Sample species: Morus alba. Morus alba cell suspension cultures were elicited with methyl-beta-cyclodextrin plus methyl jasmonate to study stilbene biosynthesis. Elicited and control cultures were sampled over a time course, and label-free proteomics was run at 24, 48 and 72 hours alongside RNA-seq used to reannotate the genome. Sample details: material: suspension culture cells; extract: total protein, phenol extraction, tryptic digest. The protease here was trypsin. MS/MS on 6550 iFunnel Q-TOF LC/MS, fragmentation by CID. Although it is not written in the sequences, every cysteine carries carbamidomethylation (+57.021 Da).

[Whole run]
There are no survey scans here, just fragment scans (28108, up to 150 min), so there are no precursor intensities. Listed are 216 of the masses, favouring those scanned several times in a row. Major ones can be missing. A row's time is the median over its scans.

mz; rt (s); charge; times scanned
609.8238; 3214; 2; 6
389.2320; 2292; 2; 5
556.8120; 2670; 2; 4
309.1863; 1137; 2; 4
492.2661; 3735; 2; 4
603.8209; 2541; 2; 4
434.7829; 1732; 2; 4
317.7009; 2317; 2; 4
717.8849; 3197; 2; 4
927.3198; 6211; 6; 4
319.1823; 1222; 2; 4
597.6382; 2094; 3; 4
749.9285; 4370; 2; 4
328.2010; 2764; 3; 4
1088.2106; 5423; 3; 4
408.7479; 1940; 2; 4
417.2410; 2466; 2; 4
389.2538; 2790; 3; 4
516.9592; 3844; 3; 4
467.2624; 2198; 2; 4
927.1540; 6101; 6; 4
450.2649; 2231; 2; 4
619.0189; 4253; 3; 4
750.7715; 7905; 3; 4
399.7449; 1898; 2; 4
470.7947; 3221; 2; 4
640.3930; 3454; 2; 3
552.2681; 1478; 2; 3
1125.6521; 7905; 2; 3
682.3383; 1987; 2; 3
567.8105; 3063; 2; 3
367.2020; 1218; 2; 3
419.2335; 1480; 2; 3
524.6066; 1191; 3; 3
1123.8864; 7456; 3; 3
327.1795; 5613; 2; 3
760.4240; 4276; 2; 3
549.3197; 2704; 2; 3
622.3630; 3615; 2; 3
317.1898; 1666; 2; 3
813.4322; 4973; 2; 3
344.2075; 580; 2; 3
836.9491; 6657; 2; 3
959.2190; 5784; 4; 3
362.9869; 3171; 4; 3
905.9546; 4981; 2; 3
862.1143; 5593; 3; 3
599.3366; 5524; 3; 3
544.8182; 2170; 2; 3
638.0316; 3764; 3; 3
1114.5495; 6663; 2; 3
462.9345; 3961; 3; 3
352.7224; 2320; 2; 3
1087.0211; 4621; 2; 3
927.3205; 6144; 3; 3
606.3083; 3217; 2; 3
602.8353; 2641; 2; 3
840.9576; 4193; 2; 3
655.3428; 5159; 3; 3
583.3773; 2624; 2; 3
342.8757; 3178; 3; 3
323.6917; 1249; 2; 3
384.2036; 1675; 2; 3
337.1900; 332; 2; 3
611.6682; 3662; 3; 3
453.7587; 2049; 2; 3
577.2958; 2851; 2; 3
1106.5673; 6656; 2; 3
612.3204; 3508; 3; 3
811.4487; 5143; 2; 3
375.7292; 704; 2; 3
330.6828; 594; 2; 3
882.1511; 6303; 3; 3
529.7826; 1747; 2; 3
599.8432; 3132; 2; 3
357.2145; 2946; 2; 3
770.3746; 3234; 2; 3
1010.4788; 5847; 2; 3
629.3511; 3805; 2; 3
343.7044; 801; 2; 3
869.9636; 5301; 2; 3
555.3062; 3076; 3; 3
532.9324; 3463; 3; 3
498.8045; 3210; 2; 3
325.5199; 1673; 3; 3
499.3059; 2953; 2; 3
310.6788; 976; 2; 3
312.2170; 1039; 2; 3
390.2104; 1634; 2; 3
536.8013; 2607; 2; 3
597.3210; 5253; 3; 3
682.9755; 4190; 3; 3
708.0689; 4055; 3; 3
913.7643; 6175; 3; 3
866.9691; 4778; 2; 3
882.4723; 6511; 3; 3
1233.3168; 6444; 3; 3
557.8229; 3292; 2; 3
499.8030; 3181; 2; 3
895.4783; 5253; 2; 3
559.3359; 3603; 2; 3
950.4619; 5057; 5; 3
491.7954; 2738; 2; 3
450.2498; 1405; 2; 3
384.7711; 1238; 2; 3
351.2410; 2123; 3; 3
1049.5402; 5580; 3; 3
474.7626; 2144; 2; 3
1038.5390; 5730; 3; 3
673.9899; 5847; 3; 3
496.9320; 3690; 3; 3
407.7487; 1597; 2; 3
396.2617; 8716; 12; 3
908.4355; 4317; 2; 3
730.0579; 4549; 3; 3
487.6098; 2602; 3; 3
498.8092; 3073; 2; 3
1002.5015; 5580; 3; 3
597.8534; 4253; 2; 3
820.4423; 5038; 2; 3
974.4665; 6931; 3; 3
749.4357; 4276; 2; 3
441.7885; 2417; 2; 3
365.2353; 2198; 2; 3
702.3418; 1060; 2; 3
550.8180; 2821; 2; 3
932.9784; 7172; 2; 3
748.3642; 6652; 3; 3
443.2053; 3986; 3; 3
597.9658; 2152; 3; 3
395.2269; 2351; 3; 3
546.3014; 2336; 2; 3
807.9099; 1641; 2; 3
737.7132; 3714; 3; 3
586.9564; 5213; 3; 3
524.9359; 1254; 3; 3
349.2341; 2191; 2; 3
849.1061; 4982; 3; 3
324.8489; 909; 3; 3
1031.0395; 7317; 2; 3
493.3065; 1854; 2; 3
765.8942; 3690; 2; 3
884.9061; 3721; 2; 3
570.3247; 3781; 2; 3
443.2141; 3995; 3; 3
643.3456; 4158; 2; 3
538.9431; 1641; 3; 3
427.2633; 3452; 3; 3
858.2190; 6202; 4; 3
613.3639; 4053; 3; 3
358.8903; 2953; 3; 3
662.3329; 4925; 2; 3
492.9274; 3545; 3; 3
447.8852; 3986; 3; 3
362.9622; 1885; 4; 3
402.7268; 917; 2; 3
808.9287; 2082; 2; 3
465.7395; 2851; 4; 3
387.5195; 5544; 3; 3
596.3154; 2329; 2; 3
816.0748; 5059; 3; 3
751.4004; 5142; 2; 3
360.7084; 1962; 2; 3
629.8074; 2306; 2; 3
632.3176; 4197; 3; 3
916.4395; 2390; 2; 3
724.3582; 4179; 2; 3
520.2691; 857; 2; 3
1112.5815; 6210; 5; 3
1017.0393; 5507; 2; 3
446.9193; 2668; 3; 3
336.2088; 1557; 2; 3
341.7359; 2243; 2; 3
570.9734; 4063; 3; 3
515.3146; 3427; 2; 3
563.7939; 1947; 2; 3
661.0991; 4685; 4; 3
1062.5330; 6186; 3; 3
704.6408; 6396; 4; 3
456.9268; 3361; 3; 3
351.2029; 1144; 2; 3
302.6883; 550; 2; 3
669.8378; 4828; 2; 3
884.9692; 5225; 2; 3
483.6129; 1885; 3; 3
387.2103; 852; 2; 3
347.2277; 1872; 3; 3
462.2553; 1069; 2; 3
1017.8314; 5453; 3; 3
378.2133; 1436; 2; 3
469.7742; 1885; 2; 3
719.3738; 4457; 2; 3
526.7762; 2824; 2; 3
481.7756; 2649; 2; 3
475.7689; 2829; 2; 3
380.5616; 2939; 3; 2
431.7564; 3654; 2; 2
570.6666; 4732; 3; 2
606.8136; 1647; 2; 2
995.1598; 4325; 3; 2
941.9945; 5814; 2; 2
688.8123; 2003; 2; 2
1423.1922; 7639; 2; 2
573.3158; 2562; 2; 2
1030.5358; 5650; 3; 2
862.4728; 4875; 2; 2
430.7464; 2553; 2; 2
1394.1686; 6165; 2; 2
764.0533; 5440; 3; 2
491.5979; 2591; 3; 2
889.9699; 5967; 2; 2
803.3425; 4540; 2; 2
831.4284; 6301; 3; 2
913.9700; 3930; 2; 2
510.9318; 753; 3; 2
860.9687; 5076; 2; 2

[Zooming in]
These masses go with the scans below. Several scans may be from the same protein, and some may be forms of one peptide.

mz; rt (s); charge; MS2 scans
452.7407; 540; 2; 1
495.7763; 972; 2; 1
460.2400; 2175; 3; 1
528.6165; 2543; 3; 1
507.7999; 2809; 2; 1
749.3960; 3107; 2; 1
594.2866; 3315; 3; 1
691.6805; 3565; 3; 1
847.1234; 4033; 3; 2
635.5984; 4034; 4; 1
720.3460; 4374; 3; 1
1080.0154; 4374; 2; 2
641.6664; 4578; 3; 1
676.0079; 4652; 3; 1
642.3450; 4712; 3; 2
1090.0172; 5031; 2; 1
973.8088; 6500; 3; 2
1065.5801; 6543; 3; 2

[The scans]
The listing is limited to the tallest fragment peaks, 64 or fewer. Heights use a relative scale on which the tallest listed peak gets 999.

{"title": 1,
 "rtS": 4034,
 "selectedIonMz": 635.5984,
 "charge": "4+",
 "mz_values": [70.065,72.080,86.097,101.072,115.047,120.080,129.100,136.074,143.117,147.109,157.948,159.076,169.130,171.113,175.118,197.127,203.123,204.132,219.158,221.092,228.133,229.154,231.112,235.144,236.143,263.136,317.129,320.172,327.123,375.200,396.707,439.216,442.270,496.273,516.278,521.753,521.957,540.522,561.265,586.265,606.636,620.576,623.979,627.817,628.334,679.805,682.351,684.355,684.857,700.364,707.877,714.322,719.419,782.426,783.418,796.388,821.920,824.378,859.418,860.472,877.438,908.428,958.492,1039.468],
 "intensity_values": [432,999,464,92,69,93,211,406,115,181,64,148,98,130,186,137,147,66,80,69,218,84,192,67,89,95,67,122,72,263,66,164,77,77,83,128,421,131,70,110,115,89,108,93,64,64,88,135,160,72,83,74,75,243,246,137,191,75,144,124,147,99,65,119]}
Fragment matches:
  70.065 imm(P)
  72.080 imm(V)
  86.097 imm(L/I)
  101.072 imm(Q)
  136.074 imm(Y)
  143.117 a2
  159.076 internal-AS
  171.113 b2
  197.127 internal-VP
  221.092 internal-YG
  228.133 internal-GGI
  229.154 y2-NH3
  442.270 b5
  496.273 internal-PVIAD
  521.957 y16+++
  627.817 y13++
  628.334 y19+++
  684.355 y14++
  684.857 y14++ M+1
  782.426 y16++
  859.418 b9-H2O
  860.472 y18++
  877.438 b9
  958.492 b10-H2O
Candidates, best first:
  VASIASQYGVPVIADGGISNSGHIVK, 90%
Protein: Inosine-5'-monophosphate dehydrogenase (L484_019247, W9RD41, Morus notabilis)

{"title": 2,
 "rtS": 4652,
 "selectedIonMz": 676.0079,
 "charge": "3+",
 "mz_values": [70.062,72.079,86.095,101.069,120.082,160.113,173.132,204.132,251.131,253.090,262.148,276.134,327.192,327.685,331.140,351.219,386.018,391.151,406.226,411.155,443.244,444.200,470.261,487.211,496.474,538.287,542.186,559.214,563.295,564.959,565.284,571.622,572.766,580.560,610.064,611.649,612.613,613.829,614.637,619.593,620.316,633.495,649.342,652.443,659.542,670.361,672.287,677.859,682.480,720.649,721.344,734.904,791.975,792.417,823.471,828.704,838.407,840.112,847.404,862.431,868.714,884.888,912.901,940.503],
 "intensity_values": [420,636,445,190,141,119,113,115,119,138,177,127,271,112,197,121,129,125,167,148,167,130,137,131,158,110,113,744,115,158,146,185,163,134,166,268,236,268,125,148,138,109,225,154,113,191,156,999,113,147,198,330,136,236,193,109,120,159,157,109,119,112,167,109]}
Fragment matches:
  86.095 imm(L/I)
  120.082 imm(F)
  327.192 y5++
  406.226 y7++
  470.261 y8++
  542.186 b5-NH3
  559.214 b5
  613.829 y11++
  649.342 y12++
  672.287 b6
  677.859 y13++
Candidates, best first:
  [Gln->pyro-Glu]-QGFQDLGASSLQSAHDLLR, 90%
Protein: Inosine-5'-monophosphate dehydrogenase (L484_019247, W9RD41, Morus notabilis)

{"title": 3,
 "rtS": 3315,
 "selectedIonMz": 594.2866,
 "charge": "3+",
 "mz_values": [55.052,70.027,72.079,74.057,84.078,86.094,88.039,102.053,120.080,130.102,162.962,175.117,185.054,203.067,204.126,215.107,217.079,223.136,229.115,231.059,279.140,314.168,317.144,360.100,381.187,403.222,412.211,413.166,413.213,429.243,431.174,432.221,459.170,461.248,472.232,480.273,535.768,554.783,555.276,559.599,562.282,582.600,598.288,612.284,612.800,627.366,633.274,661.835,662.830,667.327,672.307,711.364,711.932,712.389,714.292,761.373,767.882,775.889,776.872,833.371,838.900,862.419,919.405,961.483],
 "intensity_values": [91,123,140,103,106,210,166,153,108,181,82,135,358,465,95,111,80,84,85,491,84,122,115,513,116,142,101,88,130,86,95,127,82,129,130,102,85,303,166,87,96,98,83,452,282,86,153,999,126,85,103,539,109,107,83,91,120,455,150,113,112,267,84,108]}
Fragment matches:
  72.079 imm(V)
  88.039 a1
  102.053 imm(E)
  120.080 imm(F)
  175.117 y1
  203.067 a2
  229.115 internal-EV
  231.059 b2
  314.168 internal-VVD
  317.144 y5++
  360.100 b3
  381.187 y6++
  403.222 y3
  431.174 a4
  459.170 b4
  554.783 y9++
  612.284 y10++
  633.274 y5
  661.835 y11++
  711.364 y12++
  761.373 y6
  775.889 y13++
  862.419 y7
  919.405 b8
  961.483 y8
Candidates, best first:
  DDEVVDFVTKDDVER, 90%
Protein: Inosine-5'-monophosphate dehydrogenase (L484_019247, W9RD41, Morus notabilis)

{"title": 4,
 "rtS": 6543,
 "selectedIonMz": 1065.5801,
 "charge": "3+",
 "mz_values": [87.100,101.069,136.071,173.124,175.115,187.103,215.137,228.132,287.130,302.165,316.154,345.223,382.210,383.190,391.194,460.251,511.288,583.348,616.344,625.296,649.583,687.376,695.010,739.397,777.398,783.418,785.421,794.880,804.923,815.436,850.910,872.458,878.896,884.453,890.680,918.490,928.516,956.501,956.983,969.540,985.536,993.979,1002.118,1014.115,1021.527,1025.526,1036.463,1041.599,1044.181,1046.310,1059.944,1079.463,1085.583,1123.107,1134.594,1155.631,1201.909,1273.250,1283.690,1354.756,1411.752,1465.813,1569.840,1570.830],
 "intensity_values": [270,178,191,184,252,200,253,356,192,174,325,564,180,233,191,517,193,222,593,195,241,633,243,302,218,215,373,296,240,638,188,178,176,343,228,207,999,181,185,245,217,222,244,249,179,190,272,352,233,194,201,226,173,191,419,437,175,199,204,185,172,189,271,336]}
Fragment matches:
  101.069 imm(Q)
  215.137 internal-TI
  228.132 b2
  345.223 y3
  383.190 internal-PGLD
  391.194 b3
  460.251 y4
  616.344 y6
  687.376 y7
  785.421 y15++
  815.436 y8
  872.458 b8
  928.516 y9
  985.536 b9
  1025.526 b10-NH3
  1041.599 y10
  1155.631 y11
  1283.690 y12
  1354.756 y13
  1411.752 b14
  1569.840 y15
  1570.830 y15 M+1
Candidates, best first:
  LNYPGLDVIGGNVVTISQAQNLIQAGVDGLR, 99%
Protein: Inosine-5'-monophosphate dehydrogenase (L484_019247, W9RD41, Morus notabilis)

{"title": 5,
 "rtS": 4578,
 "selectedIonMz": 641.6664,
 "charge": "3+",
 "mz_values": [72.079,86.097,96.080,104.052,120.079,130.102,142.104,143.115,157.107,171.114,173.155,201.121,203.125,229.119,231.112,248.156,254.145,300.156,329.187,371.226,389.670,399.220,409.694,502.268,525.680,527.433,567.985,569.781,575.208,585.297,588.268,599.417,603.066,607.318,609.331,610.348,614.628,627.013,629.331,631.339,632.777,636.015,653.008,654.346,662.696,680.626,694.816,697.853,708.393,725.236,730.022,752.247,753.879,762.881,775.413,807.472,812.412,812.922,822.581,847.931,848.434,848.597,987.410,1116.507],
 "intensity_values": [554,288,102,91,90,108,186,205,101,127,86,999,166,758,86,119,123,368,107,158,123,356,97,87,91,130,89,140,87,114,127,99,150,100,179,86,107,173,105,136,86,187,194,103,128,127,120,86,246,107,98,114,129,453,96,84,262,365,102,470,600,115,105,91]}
Fragment matches:
  72.079 imm(V)
  86.097 imm(L/I)
  104.052 imm(M)
  120.079 imm(F)
  171.114 internal-AV
  201.121 a2
  229.119 b2
  248.156 y2
  300.156 b3
  371.226 a4
  399.220 b4
  609.331 y5
  629.331 b6
  708.393 y6
  753.879 y13-H2O++
  762.881 y13++
  807.472 y7
  812.412 y14++
  847.931 y15++
  848.434 y15++ M+1
  1116.507 b10
Candidates, best first:
  DLAVMVKDDEVVDFVTK, 99%
Protein: Inosine-5'-monophosphate dehydrogenase (L484_019247, W9RD41, Morus notabilis)

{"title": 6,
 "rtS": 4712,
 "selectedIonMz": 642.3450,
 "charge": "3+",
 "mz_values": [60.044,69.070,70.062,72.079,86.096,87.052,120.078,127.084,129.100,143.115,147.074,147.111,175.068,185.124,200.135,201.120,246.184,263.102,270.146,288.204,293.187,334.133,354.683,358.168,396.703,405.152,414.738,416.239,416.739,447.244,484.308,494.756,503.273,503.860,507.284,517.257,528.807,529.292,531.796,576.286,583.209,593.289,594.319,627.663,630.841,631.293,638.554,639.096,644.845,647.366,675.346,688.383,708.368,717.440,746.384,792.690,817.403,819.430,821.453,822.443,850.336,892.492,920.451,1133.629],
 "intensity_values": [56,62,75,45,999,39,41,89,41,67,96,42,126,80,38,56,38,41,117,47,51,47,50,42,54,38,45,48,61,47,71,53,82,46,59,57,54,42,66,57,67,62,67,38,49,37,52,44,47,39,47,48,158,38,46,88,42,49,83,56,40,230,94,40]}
Fragment matches:
  60.044 a1
  72.079 imm(V)
  86.096 imm(L/I)
  129.100 y1-H2O
  147.074 a2
  147.111 y1
  246.184 y2
  263.102 internal-FD
  270.146 b3-H2O
  354.683 y6++
  358.168 internal-DAK[Carbamyl]
  396.703 b7++
  507.284 y4
  531.796 y10++
  594.319 y5
  688.383 y13++
  708.368 y6
  819.430 y15++
  821.453 y7
  892.492 y8
  920.451 b9
  1133.629 y11
Candidates, best first:
  SSIFDAK[Carbamyl]AGIALNSNFVK, 70%
Protein: Glyceraldehyde-3-phosphate dehydrogenase (L484_006727, W9RTC6, Morus notabilis), if the peptide is right

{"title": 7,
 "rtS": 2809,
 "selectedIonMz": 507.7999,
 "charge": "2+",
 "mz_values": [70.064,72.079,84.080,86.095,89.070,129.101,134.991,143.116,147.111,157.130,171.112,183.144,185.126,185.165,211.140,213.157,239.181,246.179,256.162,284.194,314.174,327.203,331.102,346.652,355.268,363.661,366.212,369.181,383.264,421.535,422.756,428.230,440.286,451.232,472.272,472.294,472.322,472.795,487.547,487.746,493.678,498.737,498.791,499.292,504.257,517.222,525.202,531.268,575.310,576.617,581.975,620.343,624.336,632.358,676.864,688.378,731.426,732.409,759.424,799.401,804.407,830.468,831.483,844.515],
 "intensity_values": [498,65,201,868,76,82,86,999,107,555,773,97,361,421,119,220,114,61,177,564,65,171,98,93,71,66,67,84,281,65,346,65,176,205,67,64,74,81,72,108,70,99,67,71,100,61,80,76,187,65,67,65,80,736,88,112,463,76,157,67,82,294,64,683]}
Fragment matches:
  84.080 imm(K-NH3)
  86.095 imm(L/I)
  129.101 y1-H2O
  147.111 y1
  157.130 a2
  185.126 b2
  256.162 b3
  327.203 b4
  440.286 b5
  472.272 y9++
  498.791 prec-H2O++
  499.292 prec-H2O++ M+1
  504.257 y4
  575.310 y5
  688.378 y6
  759.424 y7
  830.468 y8
Candidates, best first:
  ALAALAIEDK, 90%
Protein: HAUS augmin-like complex subunit 1 (L484_000572, W9T1D7, Morus notabilis)

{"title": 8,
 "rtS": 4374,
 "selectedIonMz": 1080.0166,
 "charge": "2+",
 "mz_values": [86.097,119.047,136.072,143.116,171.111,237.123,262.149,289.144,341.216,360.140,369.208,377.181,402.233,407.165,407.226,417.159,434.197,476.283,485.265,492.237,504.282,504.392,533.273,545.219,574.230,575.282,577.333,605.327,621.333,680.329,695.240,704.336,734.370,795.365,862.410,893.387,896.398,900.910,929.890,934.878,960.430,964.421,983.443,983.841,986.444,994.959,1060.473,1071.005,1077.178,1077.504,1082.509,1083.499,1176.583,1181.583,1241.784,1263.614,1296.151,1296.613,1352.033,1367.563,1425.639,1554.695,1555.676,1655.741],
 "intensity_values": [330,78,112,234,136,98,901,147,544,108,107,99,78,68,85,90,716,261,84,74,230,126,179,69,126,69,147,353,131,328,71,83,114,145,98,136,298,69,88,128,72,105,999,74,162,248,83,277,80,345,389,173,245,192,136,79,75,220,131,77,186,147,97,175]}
Fragment matches:
  86.097 imm(L/I)
  143.116 a2
  171.111 b2
  262.149 y2
  341.216 b4
  360.140 internal-TEE
  377.181 y3
  434.197 y4
  476.283 a5
  504.282 b5
  533.273 y5
  577.333 a6
  605.327 b6
  680.329 y6
  704.336 y13-H2O++
  734.370 b7
  795.365 y7
  896.398 y8
  900.910 y16-H2O++
  929.890 y17-NH3++
  960.430 b9-H2O
  983.443 y9
  986.444 y18-NH3++
  994.959 y18++
  1071.005 prec-H2O++
  1077.504 b10
  1082.509 y10
  1176.583 b11
  1181.583 y11
  1263.614 b12
  1296.613 y12
  1425.639 y13
  1554.695 y14
  1655.741 y15
Candidates, best first:
  GILGYTEEDVVSTDFVGDSR, 99%
Protein: Glyceraldehyde-3-phosphate dehydrogenase (L484_006727, W9RTC6, Morus notabilis)

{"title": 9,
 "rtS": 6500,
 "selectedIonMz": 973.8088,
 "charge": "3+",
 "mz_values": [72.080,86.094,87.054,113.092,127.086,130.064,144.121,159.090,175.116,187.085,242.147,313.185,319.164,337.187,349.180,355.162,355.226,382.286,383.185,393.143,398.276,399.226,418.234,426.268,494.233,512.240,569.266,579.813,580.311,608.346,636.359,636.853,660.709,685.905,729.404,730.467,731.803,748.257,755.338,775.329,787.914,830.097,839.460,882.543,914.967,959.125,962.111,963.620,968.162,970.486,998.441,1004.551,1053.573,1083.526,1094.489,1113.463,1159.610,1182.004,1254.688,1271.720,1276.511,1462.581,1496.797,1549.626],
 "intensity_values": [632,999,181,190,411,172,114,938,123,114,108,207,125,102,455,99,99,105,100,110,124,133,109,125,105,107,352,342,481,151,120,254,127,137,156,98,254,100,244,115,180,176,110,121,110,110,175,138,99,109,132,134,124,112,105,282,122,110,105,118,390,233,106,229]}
Fragment matches:
  72.080 imm(V)
  86.094 imm(L/I)
  87.054 imm(N)
  159.090 imm(W)
  175.116 y1
  242.147 b3
  313.185 b4
  349.180 y3
  398.276 a5
  426.268 b5
  494.233 y4-H2O
  512.240 y4
  569.266 y5
  579.813 b11++
  580.311 b11++ M+1
  636.359 b12++
  685.905 b13++
  729.404 b14++
  731.803 y11++
  755.338 y6
  775.329 y12++
  970.486 b10-NH3
  998.441 y8
  1113.463 y9
  1254.688 b12-NH3
  1271.720 b12
  1276.511 y10
  1462.581 y11
  1549.626 y12
Candidates, best first:
  AGIALNSNFVK[Carbamyl]LVSWYDNEWGYSSR, 85%
Protein: Glyceraldehyde-3-phosphate dehydrogenase (L484_006727, W9RTC6, Morus notabilis)

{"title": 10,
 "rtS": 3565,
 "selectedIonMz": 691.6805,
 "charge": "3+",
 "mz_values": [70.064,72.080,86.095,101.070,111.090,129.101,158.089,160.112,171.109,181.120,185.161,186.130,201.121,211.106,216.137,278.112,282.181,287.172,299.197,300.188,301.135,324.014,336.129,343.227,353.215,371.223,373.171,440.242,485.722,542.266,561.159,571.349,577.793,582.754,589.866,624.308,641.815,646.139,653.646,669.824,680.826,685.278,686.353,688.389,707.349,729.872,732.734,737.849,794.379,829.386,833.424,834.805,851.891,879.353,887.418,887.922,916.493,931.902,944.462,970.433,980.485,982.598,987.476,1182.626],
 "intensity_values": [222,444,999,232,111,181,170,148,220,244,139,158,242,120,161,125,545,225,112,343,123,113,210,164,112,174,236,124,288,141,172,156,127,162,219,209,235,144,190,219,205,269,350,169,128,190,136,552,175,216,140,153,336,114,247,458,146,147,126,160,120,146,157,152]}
Fragment matches:
  70.064 imm(P)
  72.080 imm(V)
  86.095 imm(L/I)
  101.070 imm(Q)
  158.089 y1-NH3
  201.121 internal-SL
  278.112 internal-NY
  282.181 b3-H2O
  300.188 b3
  343.227 a4
  353.215 b4-H2O
  371.223 b4
  373.171 y7++
  485.722 y9++
  542.266 y10++
  680.826 y12++
  737.849 y13++
  794.379 y14++
  851.891 y15++
  887.418 y16++
  887.922 y16++ M+1
  970.433 y9
  987.476 y18++
  1182.626 b11-H2O
Candidates, best first:
  VSLADLNYNLPQHGASMSR, 99%
Protein: GBF-interacting protein 1 N-terminal domain-containing protein (L484_021385, W9RQH8, Morus notabilis)

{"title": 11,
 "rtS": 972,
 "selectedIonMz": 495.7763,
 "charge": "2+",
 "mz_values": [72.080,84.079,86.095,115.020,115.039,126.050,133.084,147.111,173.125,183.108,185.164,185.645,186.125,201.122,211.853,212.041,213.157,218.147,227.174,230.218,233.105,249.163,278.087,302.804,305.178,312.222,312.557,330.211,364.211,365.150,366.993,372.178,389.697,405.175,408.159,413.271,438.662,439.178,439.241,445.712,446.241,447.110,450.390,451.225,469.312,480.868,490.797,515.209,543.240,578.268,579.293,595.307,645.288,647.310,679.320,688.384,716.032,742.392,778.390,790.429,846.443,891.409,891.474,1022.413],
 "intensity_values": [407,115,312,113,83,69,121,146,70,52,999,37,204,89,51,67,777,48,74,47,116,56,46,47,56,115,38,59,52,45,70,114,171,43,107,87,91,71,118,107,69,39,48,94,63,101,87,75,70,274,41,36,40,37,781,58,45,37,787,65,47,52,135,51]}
Fragment matches:
  72.080 imm(V)
  84.079 imm(K-NH3)
  86.095 imm(L/I)
  147.111 y1
  185.164 a2
  201.122 y2-NH3
  213.157 b2
  218.147 y2
  305.178 y3
  312.222 b3
  389.697 y8++
  413.271 b4
  446.241 y9++
  578.268 y6
  679.320 y7
  778.390 y8
  891.474 y9
Candidates, best first:
  VLVTESGSAK, 99%
Protein: Inosine-5'-monophosphate dehydrogenase (L484_019247, W9RD41, Morus notabilis)

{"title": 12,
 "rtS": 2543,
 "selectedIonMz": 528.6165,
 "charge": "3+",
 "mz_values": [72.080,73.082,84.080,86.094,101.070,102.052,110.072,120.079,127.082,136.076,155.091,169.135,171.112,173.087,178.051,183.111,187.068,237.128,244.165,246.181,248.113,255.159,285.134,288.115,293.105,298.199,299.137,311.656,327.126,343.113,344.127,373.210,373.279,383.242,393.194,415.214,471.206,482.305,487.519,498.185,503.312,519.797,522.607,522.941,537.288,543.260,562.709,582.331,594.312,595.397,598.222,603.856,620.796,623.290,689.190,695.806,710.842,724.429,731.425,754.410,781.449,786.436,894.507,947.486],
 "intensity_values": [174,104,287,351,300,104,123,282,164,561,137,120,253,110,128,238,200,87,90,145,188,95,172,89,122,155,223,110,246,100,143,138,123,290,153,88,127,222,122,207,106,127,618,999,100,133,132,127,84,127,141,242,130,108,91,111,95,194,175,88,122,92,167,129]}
Fragment matches:
  72.080 imm(V)
  84.080 imm(K-NH3)
  86.094 imm(L/I)
  101.070 a1
  110.072 imm(H)
  120.079 imm(F)
  136.076 imm(Y)
  246.181 y2
  285.134 internal-FH
  298.199 y5++
  311.656 b5-H2O++
  383.242 y3
  393.194 b6-H2O++
  482.305 y4
  522.607 prec-H2O+++
  522.941 prec-NH3+++
  543.260 b9-NH3++
  595.397 y5
  623.290 b5-NH3
  710.842 b12-NH3++
  724.429 y6
  781.449 y7
Candidates, best first:
  QVFHQYGELVHVK, 98%
Protein: Polyadenylate-binding protein RBP45B (L484_012860, W9RQX1, Morus notabilis)

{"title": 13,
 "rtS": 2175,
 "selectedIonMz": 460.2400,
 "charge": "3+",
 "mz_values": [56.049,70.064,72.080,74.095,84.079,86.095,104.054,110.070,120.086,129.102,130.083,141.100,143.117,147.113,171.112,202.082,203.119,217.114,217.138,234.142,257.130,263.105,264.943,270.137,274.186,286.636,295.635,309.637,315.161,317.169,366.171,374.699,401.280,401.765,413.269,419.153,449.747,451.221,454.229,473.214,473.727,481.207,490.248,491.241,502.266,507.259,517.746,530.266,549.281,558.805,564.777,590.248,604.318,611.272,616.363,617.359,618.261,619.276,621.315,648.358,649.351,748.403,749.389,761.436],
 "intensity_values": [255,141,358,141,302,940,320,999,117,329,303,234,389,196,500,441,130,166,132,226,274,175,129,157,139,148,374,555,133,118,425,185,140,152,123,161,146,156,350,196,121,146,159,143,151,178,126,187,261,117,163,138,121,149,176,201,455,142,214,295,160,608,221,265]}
Fragment matches: none made
Candidates, best first: no reliable match

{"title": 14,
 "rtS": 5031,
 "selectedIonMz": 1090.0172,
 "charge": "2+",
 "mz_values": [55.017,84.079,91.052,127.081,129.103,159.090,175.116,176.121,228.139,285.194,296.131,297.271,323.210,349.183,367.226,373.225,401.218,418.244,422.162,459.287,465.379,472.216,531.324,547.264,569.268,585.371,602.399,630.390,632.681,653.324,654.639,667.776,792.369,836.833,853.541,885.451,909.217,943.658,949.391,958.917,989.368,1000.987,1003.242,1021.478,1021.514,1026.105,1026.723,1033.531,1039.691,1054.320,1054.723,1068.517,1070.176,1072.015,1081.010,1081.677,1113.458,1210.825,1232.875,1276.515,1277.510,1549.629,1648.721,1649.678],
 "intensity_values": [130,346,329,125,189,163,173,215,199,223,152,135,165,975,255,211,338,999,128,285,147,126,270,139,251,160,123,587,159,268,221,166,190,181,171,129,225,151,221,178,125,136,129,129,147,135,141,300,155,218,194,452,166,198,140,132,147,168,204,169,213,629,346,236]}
Relative to scan 9, this peptide measures about 740.38 Da lighter. Recurring here: that scan's y1, y3, y5, y9, y10 and y12. Moved by the same mass: that scan's b12 to 531.324 (b4 here).
Fragment matches:
  159.090 imm(W)
  175.116 y1
  349.183 y3
  401.218 b3-NH3
  418.244 b3
  531.324 b4
  569.268 y5
  602.399 a5
  630.390 b5
  1081.010 prec-H2O++
  1113.458 y9
  1276.515 y10
  1277.510 y10 M+1
  1549.629 y12
  1648.721 y13
Candidates, best first:
  FVK[Carbamyl]LVSWYDNEWGYSSR, 70%
  [Carbamyl]-FVKLVSWYDNEWGYSSR, 15%
Protein: Glyceraldehyde-3-phosphate dehydrogenase (L484_006727, W9RTC6, Morus notabilis)

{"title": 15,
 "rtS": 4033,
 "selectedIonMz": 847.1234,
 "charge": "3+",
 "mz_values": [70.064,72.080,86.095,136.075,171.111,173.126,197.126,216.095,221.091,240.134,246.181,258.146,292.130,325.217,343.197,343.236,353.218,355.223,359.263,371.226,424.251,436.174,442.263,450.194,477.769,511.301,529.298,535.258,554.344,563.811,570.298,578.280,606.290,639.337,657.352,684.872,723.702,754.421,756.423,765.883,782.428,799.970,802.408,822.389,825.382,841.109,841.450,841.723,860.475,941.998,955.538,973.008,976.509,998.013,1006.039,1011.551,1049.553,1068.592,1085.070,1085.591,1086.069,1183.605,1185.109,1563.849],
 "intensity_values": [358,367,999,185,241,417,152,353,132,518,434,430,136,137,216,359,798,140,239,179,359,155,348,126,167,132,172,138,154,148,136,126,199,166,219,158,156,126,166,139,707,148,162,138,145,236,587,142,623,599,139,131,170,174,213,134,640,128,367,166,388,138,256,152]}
The same neutral mass as scan 1, in a different charge state and at about the same time. Shared peaks include scan 1's b2, b5, y16++ and y18++.
Fragment matches:
  70.064 imm(P)
  72.080 imm(V)
  86.095 imm(L/I)
  136.075 imm(Y)
  171.111 b2
  221.091 internal-YG
  240.134 b3-H2O
  246.181 y2
  258.146 b3
  292.130 internal-QY
  343.197 internal-ASIA
  343.236 a4
  353.218 b4-H2O
  359.263 y3
  371.226 b4
  424.251 b5-H2O
  442.263 b5
  477.769 y9++
  529.298 b6
  639.337 b7-H2O
  657.352 b7
  754.421 y7
  782.428 y16++
  802.408 b8-H2O
  841.109 prec-H2O+++
  841.450 y8
  860.475 y18++
  941.998 y19++
  976.509 b10
  1006.039 y20++
  1011.551 y10
  1049.553 y21++
  1068.592 y11
  1085.070 y22++
  1183.605 y12
  1185.109 y24++
  1563.849 y16
Candidates, best first:
  VASIASQYGVPVIADGGISNSGHIVK, 99%
Protein: Inosine-5'-monophosphate dehydrogenase (L484_019247, W9RD41, Morus notabilis)

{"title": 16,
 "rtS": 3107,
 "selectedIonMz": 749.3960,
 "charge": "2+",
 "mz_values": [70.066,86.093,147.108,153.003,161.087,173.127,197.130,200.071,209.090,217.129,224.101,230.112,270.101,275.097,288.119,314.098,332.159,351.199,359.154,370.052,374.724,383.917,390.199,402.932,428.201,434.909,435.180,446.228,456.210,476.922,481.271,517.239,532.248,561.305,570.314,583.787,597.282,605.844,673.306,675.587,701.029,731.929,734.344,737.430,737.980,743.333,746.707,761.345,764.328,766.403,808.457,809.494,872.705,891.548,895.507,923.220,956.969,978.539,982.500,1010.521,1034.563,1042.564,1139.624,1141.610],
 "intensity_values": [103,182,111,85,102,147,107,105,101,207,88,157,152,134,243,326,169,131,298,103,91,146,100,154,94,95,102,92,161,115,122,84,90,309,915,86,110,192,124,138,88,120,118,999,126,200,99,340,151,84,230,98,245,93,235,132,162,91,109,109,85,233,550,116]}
Fragment matches:
  70.066 imm(P)
  230.112 internal-SAA
  288.119 b3
  332.159 internal-PFS
  359.154 b4
  456.210 b5
  561.305 y11-H2O++
  570.314 y11++
  605.844 y12++
  737.430 y7
  743.333 b8-H2O
  761.345 b8
  808.457 y8
  895.507 y9
  1042.564 y10
  1139.624 y11
Candidates, best first:
  ESAAPFSAPPPASLR, 90%
Protein: Putative G3BP-like protein (L484_007006, W9RMT3, Morus notabilis)

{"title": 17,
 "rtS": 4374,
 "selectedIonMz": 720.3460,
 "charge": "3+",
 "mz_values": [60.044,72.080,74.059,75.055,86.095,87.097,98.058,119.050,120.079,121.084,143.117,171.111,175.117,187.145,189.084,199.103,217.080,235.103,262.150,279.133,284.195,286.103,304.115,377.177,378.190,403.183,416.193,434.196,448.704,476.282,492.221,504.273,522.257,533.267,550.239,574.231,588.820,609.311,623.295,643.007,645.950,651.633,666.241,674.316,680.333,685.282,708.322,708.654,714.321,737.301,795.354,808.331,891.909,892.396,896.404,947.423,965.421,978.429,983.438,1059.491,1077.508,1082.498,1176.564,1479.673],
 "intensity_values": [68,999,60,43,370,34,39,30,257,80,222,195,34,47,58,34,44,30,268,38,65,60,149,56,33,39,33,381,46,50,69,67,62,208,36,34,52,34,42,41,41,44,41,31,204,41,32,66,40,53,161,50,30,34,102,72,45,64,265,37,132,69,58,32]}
Same neutral mass as scan 8, in a different charge state and at about the same time. The peaks in common include scan 8's y3, y4, y5, y6, y7, y8, y9 and y10.
Fragment matches:
  60.044 imm(S)
  72.080 imm(V)
  74.059 imm(T)
  86.095 imm(L/I)
  87.097 imm(L/I) M+1
  120.079 imm(F)
  143.117 a2
  171.111 b2
  175.117 y1
  189.084 internal-ST
  217.080 internal-TD
  262.150 y2
  284.195 b3
  377.177 y3
  416.193 y4-H2O
  434.196 y4
  448.704 y8++
  476.282 a5
  492.221 y9++
  504.273 b5
  533.267 y5
  680.333 y6
  714.321 prec-H2O+++
  795.354 y7
  896.404 y8
  965.421 y9-H2O
  978.429 b9
  983.438 y9
  1059.491 b10-H2O
  1077.508 b10
  1082.498 y10
  1176.564 b11
  1479.673 b14
Candidates, best first:
  GILGYTEEDVVSTDFVGDSR, 99%
Protein: Glyceraldehyde-3-phosphate dehydrogenase (L484_006727, W9RTC6, Morus notabilis)

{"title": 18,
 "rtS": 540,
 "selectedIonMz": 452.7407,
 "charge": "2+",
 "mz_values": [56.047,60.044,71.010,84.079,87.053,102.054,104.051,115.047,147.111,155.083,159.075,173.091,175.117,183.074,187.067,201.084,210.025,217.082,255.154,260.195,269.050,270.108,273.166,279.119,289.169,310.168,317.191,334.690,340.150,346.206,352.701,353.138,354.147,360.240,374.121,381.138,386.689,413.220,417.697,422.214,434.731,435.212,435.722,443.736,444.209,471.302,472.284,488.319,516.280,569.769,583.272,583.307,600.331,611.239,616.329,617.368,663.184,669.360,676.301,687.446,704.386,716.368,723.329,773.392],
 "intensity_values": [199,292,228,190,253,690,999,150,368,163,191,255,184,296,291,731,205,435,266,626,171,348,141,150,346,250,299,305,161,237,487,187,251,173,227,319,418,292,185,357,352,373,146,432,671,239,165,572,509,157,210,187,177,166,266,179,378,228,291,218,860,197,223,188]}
Fragment matches:
  60.044 imm(S)
  84.079 imm(K-NH3)
  102.054 a1
  147.111 y1
  173.091 a2
  183.074 b2-H2O
  201.084 b2
  260.195 y2
  270.108 b3-H2O
  352.701 y6++
  443.736 prec-H2O++
  471.302 y4-NH3
  488.319 y4
  600.331 y5-NH3
  617.368 y5
  704.386 y6
Candidates, best first:
  EASEGK[Carbamyl]LK, 85%
Protein: Glyceraldehyde-3-phosphate dehydrogenase (L484_006727, W9RTC6, Morus notabilis)

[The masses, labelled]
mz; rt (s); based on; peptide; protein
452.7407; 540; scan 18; EASEGK[Carbamyl]LK; Glyceraldehyde-3-phosphate dehydrogenase (W9RTC6)
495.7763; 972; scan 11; VLVTESGSAK; Inosine-5'-monophosphate dehydrogenase (W9RD41)
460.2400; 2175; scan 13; no label; -
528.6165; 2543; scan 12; QVFHQYGELVHVK; Polyadenylate-binding protein RBP45B (W9RQX1)
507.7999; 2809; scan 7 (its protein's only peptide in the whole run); ALAALAIEDK; HAUS augmin-like complex subunit 1 (W9T1D7) (rests on one peptide)
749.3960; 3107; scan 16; ESAAPFSAPPPASLR; Putative G3BP-like protein (W9RMT3)
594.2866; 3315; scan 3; DDEVVDFVTKDDVER; Inosine-5'-monophosphate dehydrogenase (W9RD41)
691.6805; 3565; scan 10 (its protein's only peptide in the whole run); VSLADLNYNLPQHGASMSR; GBF-interacting protein 1 N-terminal domain-containing protein (W9RQH8) (rests on one peptide)
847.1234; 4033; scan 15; VASIASQYGVPVIADGGISNSGHIVK; Inosine-5'-monophosphate dehydrogenase (W9RD41)
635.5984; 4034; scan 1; VASIASQYGVPVIADGGISNSGHIVK; Inosine-5'-monophosphate dehydrogenase (W9RD41)
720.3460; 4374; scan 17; GILGYTEEDVVSTDFVGDSR; Glyceraldehyde-3-phosphate dehydrogenase (W9RTC6)
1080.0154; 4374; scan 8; GILGYTEEDVVSTDFVGDSR; Glyceraldehyde-3-phosphate dehydrogenase (W9RTC6)
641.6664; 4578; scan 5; DLAVMVKDDEVVDFVTK; Inosine-5'-monophosphate dehydrogenase (W9RD41)
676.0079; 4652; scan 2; [Gln->pyro-Glu]-QGFQDLGASSLQSAHDLLR; Inosine-5'-monophosphate dehydrogenase (W9RD41)
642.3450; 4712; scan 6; SSIFDAK[Carbamyl]AGIALNSNFVK (uncertain); Glyceraldehyde-3-phosphate dehydrogenase (W9RTC6), if the peptide is right
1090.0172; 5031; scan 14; FVK[Carbamyl]LVSWYDNEWGYSSR (site uncertain); Glyceraldehyde-3-phosphate dehydrogenase (W9RTC6)
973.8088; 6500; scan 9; AGIALNSNFVK[Carbamyl]LVSWYDNEWGYSSR; Glyceraldehyde-3-phosphate dehydrogenase (W9RTC6)
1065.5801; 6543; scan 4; LNYPGLDVIGGNVVTISQAQNLIQAGVDGLR; Inosine-5'-monophosphate dehydrogenase (W9RD41)

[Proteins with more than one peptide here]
- Scans 1, 2, 3, 4, 5, 11 and 15: 6 peptides of Inosine-5'-monophosphate dehydrogenase (L484_019247, W9RD41, Morus notabilis). These scans cover residues 132-141, 193-214, 280-310, 338-363 and 452-470 of its 500 residues.
- Scans 8, 9, 14, 17 and 18: 4 peptides of Glyceraldehyde-3-phosphate dehydrogenase (L484_006727, W9RTC6, Morus notabilis). These scans cover residues 269-296 and 304-328 of its 341 residues. Scan 6 may belong here too.